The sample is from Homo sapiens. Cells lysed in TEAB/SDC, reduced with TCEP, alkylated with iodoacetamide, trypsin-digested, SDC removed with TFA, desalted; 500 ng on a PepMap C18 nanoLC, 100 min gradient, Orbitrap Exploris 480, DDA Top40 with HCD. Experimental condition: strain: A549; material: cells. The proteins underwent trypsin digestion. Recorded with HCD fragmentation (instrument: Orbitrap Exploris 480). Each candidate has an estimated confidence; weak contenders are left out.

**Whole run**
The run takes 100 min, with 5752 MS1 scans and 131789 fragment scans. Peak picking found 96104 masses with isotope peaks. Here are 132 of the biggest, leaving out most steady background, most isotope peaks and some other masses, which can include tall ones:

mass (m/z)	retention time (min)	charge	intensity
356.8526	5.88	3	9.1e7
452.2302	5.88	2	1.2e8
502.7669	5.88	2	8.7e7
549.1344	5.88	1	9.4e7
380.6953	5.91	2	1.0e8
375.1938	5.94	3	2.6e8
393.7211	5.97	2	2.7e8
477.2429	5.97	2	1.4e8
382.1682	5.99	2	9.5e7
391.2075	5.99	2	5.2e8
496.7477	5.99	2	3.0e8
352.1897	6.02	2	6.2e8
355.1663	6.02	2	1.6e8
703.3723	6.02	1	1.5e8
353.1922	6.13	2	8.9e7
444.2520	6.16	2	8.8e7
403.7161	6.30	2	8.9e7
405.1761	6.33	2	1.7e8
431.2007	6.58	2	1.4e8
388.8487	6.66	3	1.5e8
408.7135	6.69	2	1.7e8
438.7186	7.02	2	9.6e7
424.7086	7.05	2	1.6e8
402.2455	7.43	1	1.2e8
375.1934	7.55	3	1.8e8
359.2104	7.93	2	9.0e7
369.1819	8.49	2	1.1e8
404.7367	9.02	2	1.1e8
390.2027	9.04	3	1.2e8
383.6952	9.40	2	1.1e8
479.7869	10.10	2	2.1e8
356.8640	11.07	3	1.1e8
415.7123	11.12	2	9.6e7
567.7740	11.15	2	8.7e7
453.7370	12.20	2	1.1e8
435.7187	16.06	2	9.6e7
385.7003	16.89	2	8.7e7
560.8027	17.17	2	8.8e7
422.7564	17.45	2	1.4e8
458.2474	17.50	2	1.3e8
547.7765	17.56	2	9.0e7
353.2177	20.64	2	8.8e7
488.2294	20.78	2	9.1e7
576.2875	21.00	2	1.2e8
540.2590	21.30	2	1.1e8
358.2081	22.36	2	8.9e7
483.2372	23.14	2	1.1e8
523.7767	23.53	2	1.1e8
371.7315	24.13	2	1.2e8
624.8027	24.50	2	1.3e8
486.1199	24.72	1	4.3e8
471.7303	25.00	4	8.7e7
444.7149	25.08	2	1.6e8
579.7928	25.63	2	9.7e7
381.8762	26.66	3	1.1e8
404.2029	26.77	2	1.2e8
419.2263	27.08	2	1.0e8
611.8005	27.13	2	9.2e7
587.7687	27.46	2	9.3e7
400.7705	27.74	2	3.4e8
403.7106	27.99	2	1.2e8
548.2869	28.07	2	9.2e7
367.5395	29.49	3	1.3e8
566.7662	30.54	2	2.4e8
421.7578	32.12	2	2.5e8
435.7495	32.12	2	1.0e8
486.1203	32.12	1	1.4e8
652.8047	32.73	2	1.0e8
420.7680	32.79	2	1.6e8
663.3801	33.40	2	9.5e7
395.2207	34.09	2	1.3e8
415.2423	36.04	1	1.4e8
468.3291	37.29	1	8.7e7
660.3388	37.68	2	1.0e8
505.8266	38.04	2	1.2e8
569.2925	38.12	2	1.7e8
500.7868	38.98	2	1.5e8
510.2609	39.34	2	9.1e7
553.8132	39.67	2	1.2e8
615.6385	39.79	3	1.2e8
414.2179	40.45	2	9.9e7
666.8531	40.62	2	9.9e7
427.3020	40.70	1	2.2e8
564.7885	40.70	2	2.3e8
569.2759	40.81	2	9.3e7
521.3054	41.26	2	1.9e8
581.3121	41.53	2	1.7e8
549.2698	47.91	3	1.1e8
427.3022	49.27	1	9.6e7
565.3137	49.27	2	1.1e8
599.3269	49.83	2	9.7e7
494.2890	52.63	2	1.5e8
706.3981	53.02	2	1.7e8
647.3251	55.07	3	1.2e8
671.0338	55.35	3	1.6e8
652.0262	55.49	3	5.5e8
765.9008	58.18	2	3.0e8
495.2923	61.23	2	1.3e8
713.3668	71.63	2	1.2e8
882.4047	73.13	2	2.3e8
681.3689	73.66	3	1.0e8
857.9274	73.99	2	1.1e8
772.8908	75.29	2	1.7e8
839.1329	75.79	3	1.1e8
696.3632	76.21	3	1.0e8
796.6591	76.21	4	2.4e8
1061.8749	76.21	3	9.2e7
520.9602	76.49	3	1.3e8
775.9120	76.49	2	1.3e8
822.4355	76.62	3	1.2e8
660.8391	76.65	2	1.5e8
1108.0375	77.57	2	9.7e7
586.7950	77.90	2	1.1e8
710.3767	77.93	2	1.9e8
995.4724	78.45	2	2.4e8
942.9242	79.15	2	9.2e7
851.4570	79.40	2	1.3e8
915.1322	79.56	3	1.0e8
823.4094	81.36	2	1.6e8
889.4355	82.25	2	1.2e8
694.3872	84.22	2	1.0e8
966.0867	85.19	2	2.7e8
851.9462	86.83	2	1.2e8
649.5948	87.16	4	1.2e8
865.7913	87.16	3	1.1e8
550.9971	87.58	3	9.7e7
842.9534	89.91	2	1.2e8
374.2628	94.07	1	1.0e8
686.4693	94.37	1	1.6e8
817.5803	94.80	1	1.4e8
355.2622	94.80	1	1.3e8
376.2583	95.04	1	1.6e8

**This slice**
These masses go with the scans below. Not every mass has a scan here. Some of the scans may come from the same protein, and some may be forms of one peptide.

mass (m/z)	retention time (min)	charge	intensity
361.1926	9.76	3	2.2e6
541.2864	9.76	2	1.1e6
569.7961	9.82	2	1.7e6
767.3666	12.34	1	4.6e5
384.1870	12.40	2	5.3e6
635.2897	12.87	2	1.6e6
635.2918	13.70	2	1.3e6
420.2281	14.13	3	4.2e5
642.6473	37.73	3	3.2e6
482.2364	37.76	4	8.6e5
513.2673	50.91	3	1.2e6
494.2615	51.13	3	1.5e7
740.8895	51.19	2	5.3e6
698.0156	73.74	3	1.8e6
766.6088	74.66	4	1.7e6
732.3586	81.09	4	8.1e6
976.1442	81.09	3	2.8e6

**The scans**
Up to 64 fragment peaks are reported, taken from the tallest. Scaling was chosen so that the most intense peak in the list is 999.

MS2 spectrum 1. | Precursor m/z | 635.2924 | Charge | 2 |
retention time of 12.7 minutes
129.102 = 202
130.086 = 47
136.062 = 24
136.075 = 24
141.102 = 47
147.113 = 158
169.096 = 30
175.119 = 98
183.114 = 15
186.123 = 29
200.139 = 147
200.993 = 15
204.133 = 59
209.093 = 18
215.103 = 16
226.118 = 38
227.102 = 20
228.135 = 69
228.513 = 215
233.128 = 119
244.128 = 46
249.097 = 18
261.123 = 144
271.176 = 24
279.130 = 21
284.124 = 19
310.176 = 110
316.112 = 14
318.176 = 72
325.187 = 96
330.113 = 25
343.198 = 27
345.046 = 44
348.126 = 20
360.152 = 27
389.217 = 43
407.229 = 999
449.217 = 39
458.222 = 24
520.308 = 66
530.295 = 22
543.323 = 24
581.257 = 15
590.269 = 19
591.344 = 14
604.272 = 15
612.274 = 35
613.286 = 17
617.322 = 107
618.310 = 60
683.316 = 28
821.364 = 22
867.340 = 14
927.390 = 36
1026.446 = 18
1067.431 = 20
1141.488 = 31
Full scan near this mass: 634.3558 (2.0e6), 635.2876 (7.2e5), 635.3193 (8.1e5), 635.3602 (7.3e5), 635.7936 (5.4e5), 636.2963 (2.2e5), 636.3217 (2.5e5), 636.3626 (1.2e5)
Putative peptide: KDVDEAYMNK[Carbamidomethyl] [low, 45%]; else KDVDEAYM[Carbamidomethyl]NK [very low, 20%]
The fragments leave the site open.
Protein: Keratin, type II cytoskeletal 8 (KRT8, P05787) (or a close relative), if the peptide is right
Annotation, assuming the first: 136.075 [immonium Y], 186.123 [y1-H2O], 204.133 [y1], 226.118 [b2-H2O], 227.102 [b2-NH3], 244.128 [b2], 318.176 [y2], 325.187 [b3-H2O], 343.198 [b3], 449.217 [y3], 458.222 [b4], 612.274 [y4], 683.316 [y5], 821.364 [b7], 927.390 [y7], 1026.446 [y8], 1141.488 [y9]

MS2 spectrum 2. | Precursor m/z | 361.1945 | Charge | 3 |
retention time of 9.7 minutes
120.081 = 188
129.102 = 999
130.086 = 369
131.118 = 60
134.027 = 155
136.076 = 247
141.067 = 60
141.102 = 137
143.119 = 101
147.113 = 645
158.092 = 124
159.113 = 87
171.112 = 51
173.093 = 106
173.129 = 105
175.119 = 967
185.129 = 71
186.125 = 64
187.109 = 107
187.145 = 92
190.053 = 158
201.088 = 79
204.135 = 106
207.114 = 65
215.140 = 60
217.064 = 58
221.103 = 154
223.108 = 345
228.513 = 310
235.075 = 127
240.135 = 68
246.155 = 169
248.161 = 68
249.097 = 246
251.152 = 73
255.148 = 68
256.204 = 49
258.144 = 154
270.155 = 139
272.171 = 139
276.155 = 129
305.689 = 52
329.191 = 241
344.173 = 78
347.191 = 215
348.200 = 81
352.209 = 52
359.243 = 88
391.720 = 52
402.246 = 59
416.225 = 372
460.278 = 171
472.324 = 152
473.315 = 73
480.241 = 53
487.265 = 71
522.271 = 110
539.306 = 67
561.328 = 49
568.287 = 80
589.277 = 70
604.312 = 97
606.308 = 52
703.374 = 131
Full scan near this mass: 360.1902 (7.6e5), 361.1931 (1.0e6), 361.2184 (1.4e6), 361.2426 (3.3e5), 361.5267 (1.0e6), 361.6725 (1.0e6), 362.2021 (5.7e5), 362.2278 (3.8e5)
Putative peptide: SYKVSTSGPR [very high, 99%]
Protein: Keratin, type II cytoskeletal 8 (KRT8, P05787) (or a close relative)
Annotation: 136.076 [immonium Y], 158.092 [y1-NH3], 175.119 [y1], 223.108 [a2], 255.148 [y2-NH3], 272.171 [y2], 329.191 [y3], 416.225 [y4], 703.374 [y7]

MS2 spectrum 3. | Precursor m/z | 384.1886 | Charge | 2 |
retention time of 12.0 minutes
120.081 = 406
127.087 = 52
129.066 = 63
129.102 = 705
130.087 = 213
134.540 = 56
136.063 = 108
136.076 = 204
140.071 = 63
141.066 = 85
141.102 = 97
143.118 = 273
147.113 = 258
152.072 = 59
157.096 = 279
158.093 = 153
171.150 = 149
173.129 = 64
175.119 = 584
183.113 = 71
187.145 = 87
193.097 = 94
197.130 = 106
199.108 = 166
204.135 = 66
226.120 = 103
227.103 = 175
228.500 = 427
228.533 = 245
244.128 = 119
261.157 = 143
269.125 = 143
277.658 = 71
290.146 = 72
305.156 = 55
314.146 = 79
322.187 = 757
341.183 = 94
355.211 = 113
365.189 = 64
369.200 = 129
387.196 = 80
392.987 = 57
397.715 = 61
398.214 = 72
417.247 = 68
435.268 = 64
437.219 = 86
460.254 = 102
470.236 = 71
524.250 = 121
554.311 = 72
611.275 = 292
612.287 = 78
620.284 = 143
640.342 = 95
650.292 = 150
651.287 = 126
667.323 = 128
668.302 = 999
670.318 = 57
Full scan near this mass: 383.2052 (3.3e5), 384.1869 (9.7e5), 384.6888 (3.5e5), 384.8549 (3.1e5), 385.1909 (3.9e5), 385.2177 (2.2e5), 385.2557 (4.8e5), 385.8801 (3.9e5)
Putative peptide: VGSSN[Deamidated]FR [very high, 99%]
Protein: Keratin, type II cytoskeletal 8 (KRT8, P05787) (or a close relative)
Annotation: 120.081 [immonium F], 129.102 [a2], 157.096 [b2], 158.093 [y1-NH3], 175.119 [y1], 226.120 [b3-H2O], 244.128 [b3], 305.156 [y2-NH3], 322.187 [y2], 437.219 [y3], 524.250 [y4], 611.275 [y5], 650.292 [y6-H2O], 668.302 [y6]

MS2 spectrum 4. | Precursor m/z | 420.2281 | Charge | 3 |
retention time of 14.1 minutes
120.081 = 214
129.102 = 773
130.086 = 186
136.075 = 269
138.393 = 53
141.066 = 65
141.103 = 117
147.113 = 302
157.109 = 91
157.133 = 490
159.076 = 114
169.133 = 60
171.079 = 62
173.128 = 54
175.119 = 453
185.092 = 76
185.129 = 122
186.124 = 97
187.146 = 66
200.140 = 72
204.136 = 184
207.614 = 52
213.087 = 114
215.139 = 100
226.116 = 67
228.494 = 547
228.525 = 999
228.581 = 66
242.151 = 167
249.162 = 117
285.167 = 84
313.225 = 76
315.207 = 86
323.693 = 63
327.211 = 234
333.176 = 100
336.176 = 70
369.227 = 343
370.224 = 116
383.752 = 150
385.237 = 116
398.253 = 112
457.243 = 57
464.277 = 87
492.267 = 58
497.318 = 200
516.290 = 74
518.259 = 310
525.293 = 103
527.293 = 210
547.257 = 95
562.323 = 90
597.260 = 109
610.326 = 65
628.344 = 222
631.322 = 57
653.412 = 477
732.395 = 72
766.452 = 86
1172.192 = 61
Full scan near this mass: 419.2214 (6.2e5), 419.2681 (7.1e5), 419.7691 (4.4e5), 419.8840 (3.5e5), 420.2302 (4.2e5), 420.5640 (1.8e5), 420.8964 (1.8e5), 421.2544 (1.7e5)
Putative peptide: RQLETLGQE[Carbamidomethyl]K [moderate, 70%]
Protein: Keratin, type II cytoskeletal 8 (KRT8, P05787) (or a close relative), if the peptide is right
Annotation: 129.102 [y1-H2O], 130.086 [y1-NH3], 147.113 [y1], 285.167 [b2], 333.176 [y2], 398.253 [b3], 518.259 [y4], 527.293 [b4], 610.326 [b5-H2O], 628.344 [b5], 732.395 [y6]

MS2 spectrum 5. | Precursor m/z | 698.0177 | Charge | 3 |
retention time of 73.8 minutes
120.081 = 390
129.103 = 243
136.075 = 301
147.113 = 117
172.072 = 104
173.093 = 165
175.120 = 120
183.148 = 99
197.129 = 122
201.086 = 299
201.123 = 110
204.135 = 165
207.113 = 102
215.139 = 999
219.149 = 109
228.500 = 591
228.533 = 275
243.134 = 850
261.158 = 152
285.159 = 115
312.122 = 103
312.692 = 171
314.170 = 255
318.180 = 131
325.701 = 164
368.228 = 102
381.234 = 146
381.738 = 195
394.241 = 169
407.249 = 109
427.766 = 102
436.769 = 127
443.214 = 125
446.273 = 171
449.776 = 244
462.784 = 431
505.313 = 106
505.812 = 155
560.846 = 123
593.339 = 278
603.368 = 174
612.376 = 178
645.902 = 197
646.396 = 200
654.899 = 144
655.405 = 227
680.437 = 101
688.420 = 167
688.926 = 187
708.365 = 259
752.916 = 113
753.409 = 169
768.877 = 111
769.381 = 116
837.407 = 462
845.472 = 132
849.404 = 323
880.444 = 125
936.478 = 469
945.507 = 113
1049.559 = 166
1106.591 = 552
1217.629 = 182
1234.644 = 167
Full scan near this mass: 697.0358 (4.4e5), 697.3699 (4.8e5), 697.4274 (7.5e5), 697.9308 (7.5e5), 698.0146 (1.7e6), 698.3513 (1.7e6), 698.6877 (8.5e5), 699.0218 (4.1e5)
Putative peptide: LEAELGNMQGLVEDFK[Carbamidomethyl]NK [moderate, 70%]
Protein: Keratin, type II cytoskeletal 8 (KRT8, P05787) (or a close relative), if the peptide is right
Annotation: 120.081 [immonium F], 129.103 [y1-H2O], 147.113 [y1], 172.072 [internal GN], 173.093 [internal EA-CO], 201.086 [internal EA], 215.139 [a2], 243.134 [b2], 261.158 [y2], 314.170 [b3], 443.214 [b4], 446.273 [y3], 593.339 [y4], 708.365 [y5], 768.877 [y13²⁺], 769.381 [y13²⁺ M+1], 837.407 [y6], 936.478 [y7], 1049.559 [y8], 1106.591 [y9], 1217.629 [y10-NH3], 1234.644 [y10]

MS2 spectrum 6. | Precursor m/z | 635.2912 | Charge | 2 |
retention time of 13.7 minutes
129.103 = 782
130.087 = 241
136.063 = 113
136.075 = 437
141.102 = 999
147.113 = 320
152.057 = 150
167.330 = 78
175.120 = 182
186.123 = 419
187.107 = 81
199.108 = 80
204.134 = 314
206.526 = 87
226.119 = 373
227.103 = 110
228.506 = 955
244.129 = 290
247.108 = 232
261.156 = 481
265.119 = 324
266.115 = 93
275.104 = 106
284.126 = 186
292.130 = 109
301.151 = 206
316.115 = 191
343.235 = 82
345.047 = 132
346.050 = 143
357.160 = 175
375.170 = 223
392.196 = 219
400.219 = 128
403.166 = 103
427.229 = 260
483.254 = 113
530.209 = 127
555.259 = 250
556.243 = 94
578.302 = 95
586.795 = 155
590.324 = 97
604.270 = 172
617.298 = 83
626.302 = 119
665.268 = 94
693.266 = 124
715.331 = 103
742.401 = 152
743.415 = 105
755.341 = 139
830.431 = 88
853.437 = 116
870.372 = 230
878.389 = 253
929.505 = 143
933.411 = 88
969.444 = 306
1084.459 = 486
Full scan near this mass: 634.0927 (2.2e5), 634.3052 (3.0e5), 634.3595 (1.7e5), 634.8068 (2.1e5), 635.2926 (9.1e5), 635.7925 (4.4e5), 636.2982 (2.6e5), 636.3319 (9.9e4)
Putative peptide: [Carbamidomethyl]-KDVDEAYMNK [low, 60%]; else K[Carbamidomethyl]DVDEAYMNK [very low, 25%]
The fragments leave the site open.
Protein: Keratin, type II cytoskeletal 8 (KRT8, P05787) (or a close relative)
Annotation, assuming the first: 129.103 [y1-H2O], 130.087 [y1-NH3], 136.075 [immonium Y], 147.113 [y1], 186.123 [b1], 244.129 [y2-NH3], 261.156 [y2], 284.126 [b2-NH3], 301.151 [b2], 316.115 [internal DEA], 375.170 [y3-NH3], 392.196 [y3], 400.219 [b3], 555.259 [y4], 626.302 [y5], 715.331 [b6], 755.341 [y6], 870.372 [y7], 878.389 [b7], 969.444 [y8], 1084.459 [y9]

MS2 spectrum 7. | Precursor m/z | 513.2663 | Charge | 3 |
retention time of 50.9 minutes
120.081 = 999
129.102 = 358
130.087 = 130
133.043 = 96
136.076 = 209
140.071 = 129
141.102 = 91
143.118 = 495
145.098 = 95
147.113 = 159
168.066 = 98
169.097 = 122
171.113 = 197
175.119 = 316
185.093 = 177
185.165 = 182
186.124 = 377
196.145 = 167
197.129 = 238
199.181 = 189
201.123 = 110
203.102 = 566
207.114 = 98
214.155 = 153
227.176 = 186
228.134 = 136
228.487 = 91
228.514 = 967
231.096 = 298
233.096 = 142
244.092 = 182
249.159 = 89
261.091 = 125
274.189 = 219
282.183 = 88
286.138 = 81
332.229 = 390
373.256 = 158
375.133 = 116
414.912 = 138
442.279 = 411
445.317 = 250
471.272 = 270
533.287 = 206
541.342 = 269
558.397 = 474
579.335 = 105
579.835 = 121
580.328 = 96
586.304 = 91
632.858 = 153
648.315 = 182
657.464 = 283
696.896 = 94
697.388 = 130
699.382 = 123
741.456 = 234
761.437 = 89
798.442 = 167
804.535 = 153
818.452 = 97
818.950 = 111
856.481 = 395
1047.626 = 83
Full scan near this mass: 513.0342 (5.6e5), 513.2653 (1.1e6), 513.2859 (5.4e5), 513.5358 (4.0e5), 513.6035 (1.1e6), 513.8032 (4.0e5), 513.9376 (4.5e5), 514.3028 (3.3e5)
Putative peptide: TEMENEFVLIK[Carbamidomethyl]K [high, 90%]
Protein: Keratin, type II cytoskeletal 8 (KRT8, P05787) (or a close relative)
Annotation: 120.081 [immonium F], 129.102 [y1-H2O], 130.087 [y1-NH3], 147.113 [y1], 203.102 [a2], 231.096 [b2], 332.229 [y2], 375.133 [internal MEN], 445.317 [y3], 558.397 [y4], 579.835 [y9-H2O²⁺], 580.328 [y9-NH3²⁺], 657.464 [y5], 804.535 [y6], 1047.626 [y8]

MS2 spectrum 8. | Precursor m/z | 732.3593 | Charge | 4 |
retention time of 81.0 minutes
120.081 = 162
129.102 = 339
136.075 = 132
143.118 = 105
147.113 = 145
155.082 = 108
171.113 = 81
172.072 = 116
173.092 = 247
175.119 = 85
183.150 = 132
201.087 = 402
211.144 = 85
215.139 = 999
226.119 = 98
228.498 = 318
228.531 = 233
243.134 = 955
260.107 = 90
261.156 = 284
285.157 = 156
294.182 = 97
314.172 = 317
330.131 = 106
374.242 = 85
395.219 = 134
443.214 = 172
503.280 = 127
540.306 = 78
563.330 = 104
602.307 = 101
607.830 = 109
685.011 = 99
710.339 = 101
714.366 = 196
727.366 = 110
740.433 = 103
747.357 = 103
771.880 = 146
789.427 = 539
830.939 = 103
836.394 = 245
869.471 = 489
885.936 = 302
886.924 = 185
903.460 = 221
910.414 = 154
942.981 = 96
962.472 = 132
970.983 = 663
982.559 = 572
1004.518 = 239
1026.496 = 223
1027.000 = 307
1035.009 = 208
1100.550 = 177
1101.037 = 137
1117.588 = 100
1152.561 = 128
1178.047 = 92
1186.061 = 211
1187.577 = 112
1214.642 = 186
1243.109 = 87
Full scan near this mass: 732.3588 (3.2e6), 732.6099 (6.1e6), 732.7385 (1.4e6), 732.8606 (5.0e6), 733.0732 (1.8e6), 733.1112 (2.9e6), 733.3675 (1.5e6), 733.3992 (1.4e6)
Putative peptide: LEAELGNMQGLVEDFKNKYEDEINK [very high, 99%]
Protein: Keratin, type II cytoskeletal 8 (KRT8, P05787) (or a close relative)
Annotation: 120.081 [immonium F], 129.102 [y1-H2O], 136.075 [immonium Y], 143.118 [internal LG-CO], 147.113 [y1], 171.113 [internal LG], 172.072 [internal GN], 173.092 [internal EA-CO], 201.087 [internal EA], 215.139 [a2], 243.134 [b2], 260.107 [internal MQ], 261.156 [y2], 285.157 [internal LGN], 314.172 [b3], 330.131 [internal EAE], 374.242 [y3], 443.214 [b4], 503.280 [y4], 710.339 [b7-NH3], 714.366 [y11²⁺], 727.366 [b7], 747.357 [y6], 771.880 [y12²⁺], 836.394 [y13²⁺], 885.936 [y14²⁺], 910.414 [y7], 962.472 [y16-NH3²⁺], 970.983 [y16²⁺], 1026.496 [y17-NH3²⁺], 1027.000 [y17-NH3²⁺ M+1], 1035.009 [y17²⁺], 1100.550 [y18²⁺], 1152.561 [y9], 1186.061 [y20²⁺]

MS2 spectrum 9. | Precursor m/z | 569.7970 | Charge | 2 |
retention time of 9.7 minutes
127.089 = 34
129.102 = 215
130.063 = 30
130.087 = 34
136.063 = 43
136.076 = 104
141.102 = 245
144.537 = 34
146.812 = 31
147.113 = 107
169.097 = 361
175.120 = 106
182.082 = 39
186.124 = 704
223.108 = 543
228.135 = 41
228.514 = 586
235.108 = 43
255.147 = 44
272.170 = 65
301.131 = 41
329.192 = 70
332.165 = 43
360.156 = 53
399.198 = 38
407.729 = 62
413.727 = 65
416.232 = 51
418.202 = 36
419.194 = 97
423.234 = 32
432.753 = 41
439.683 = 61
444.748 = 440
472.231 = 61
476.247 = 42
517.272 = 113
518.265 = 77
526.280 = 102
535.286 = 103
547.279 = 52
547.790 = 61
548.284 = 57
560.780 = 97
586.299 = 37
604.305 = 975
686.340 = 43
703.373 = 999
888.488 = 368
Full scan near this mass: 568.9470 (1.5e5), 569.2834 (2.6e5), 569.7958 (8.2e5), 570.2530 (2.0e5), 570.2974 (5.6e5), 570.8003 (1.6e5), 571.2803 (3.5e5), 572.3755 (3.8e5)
Relative to scan 2, the neutral mass is about 57.02 Da heavier. The peaks in common include that scan's y1, y2, y3 and y7.
Putative peptide: SYK[Carbamidomethyl]VSTSGPR [high, 90%]
Protein: Keratin, type II cytoskeletal 8 (KRT8, P05787) (or a close relative)
Annotation: 136.076 [immonium Y], 175.120 [y1], 223.108 [a2], 255.147 [y2-NH3], 272.170 [y2], 329.192 [y3], 399.198 [y4-NH3], 419.194 [b3-NH3], 444.748 [y8²⁺], 517.272 [y5], 518.265 [b4-NH3], 526.280 [y9²⁺], 535.286 [b4], 586.299 [y6-H2O], 604.305 [y6], 686.340 [y7-NH3], 703.373 [y7], 888.488 [y8]

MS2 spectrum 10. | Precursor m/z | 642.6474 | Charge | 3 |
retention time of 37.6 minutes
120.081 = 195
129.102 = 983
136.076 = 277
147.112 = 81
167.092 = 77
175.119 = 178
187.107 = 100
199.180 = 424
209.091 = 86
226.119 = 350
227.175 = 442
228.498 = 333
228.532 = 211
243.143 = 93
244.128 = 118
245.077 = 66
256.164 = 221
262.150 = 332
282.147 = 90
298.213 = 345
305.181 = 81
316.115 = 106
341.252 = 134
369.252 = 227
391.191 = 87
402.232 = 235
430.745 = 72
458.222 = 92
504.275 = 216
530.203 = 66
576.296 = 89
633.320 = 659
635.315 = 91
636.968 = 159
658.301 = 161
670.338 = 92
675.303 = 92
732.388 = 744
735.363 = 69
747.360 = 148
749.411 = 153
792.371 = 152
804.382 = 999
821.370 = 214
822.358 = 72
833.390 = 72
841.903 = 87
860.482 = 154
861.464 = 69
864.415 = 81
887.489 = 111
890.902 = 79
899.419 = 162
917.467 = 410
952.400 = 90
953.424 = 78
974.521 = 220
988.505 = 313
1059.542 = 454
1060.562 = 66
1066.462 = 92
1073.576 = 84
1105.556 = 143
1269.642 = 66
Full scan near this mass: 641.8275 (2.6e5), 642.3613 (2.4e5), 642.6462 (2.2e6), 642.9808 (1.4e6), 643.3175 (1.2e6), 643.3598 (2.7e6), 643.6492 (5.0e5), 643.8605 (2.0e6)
Putative peptide: KDVDEAYMNKVELESR [very high, 99%]
Protein: Keratin, type II cytoskeletal 8 (KRT8, P05787) (or a close relative)
Annotation: 136.076 [immonium Y], 175.119 [y1], 226.119 [b2-H2O], 244.128 [b2], 262.150 [y2], 316.115 [internal DEA], 391.191 [y3], 430.745 [y7²⁺], 458.222 [b4], 504.275 [y4], 633.320 [y5], 636.968 [prec-NH3³⁺], 658.301 [b6], 670.338 [y11²⁺], 732.388 [y6], 792.371 [y13²⁺], 821.370 [b7], 833.390 [y14-NH3²⁺], 841.903 [y14²⁺], 860.482 [y7], 890.902 [y15-NH3²⁺], 899.419 [y15²⁺], 952.400 [b8], 974.521 [y8], 1066.462 [b9], 1105.556 [y9]

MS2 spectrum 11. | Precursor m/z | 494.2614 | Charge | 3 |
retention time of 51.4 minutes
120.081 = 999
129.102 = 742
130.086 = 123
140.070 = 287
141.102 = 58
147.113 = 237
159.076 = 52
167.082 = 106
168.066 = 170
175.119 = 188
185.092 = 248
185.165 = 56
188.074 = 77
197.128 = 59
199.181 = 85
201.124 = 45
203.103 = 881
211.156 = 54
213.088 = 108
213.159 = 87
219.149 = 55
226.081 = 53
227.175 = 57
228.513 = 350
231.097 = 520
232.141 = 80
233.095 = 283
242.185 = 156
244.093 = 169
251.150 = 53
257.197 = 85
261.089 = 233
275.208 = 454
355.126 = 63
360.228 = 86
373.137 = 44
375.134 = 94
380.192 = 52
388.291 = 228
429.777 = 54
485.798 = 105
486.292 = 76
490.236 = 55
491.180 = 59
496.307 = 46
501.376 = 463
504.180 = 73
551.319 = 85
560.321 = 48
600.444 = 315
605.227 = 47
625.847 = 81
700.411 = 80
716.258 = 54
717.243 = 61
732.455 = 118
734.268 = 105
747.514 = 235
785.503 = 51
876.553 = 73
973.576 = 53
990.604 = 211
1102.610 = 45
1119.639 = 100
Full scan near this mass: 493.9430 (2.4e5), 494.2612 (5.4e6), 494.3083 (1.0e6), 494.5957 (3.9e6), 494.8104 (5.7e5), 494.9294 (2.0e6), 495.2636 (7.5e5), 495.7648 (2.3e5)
Compared with scan 7, the neutral mass is about 57.01 Da lighter. Recurring here: scan 7's b2 and y1. Shifted by that mass: that scan's y2 to 275.208, y4 to 501.376, y5 to 600.444, y6 to 747.514, y8 to 990.604.
Putative peptide: TEMENEFVLIKK [very high, 99%]
Protein: Keratin, type II cytoskeletal 8 (KRT8, P05787) (or a close relative)
Annotation: 120.081 [immonium F], 129.102 [y1-H2O], 130.086 [y1-NH3], 147.113 [y1], 185.165 [internal VL-CO], 199.181 [internal LI-CO], 203.103 [a2], 213.088 [b2-H2O], 213.159 [internal VL], 226.081 [internal EN-H2O], 227.175 [internal LI], 231.097 [b2], 233.095 [internal EM-CO], 242.185 [internal IK], 244.093 [internal EN], 257.197 [y2-H2O], 261.089 [internal EM], 275.208 [y2], 355.126 [internal ENE-H2O], 360.228 [internal FVL], 373.137 [internal ENE], 375.134 [internal MEN], 388.291 [y3], 429.777 [y7-H2O²⁺], 491.180 [b4], 501.376 [y4], 551.319 [y9-H2O²⁺], 560.321 [y9²⁺], 600.444 [y5], 605.227 [b5], 625.847 [y10²⁺], 716.258 [b6-H2O], 717.243 [b6-NH3], 734.268 [b6], 747.514 [y6], 876.553 [y7], 973.576 [y8-NH3], 990.604 [y8], 1102.610 [y9-NH3], 1119.639 [y9]

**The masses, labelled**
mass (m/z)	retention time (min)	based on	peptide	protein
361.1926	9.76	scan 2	SYKVSTSGPR	KRT8 (or a close relative)
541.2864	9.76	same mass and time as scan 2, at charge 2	SYKVSTSGPR	KRT8 (or a close relative)
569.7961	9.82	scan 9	SYK[Carbamidomethyl]VSTSGPR	KRT8 (or a close relative)
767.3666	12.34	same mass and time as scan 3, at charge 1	VGSSN[Deamidated]FR	KRT8 (or a close relative)
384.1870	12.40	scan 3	VGSSN[Deamidated]FR	KRT8 (or a close relative)
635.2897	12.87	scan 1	KDVDEAYMNK[Carbamidomethyl] (only a guess)	KRT8 (or a close relative), if the peptide is right
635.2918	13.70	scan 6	[Carbamidomethyl]-KDVDEAYMNK (site uncertain)	KRT8 (or a close relative)
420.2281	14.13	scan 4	RQLETLGQE[Carbamidomethyl]K (uncertain)	KRT8 (or a close relative), if the peptide is right
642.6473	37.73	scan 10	KDVDEAYMNKVELESR	KRT8 (or a close relative)
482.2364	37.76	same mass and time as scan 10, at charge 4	KDVDEAYMNKVELESR	KRT8 (or a close relative)
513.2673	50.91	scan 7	TEMENEFVLIK[Carbamidomethyl]K	KRT8 (or a close relative)
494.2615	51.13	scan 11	TEMENEFVLIKK	KRT8 (or a close relative)
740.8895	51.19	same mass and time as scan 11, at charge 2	TEMENEFVLIKK	KRT8 (or a close relative)
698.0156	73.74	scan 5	LEAELGNMQGLVEDFK[Carbamidomethyl]NK (uncertain)	KRT8 (or a close relative), if the peptide is right
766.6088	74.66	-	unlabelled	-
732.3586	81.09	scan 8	LEAELGNMQGLVEDFKNKYEDEINK	KRT8 (or a close relative)
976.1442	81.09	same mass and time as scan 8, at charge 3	LEAELGNMQGLVEDFKNKYEDEINK	KRT8 (or a close relative)

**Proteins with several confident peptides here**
- Scans 2, 3, 6, 7, 8, 9, 10 and 11: 6 peptides of Keratin, type II cytoskeletal 8 (KRT8, P05787). These scans cover residues 9-18, 41-47, 161-185 and 187-213 of its 483 residues. Scans 1, 4 and 5 may belong here too.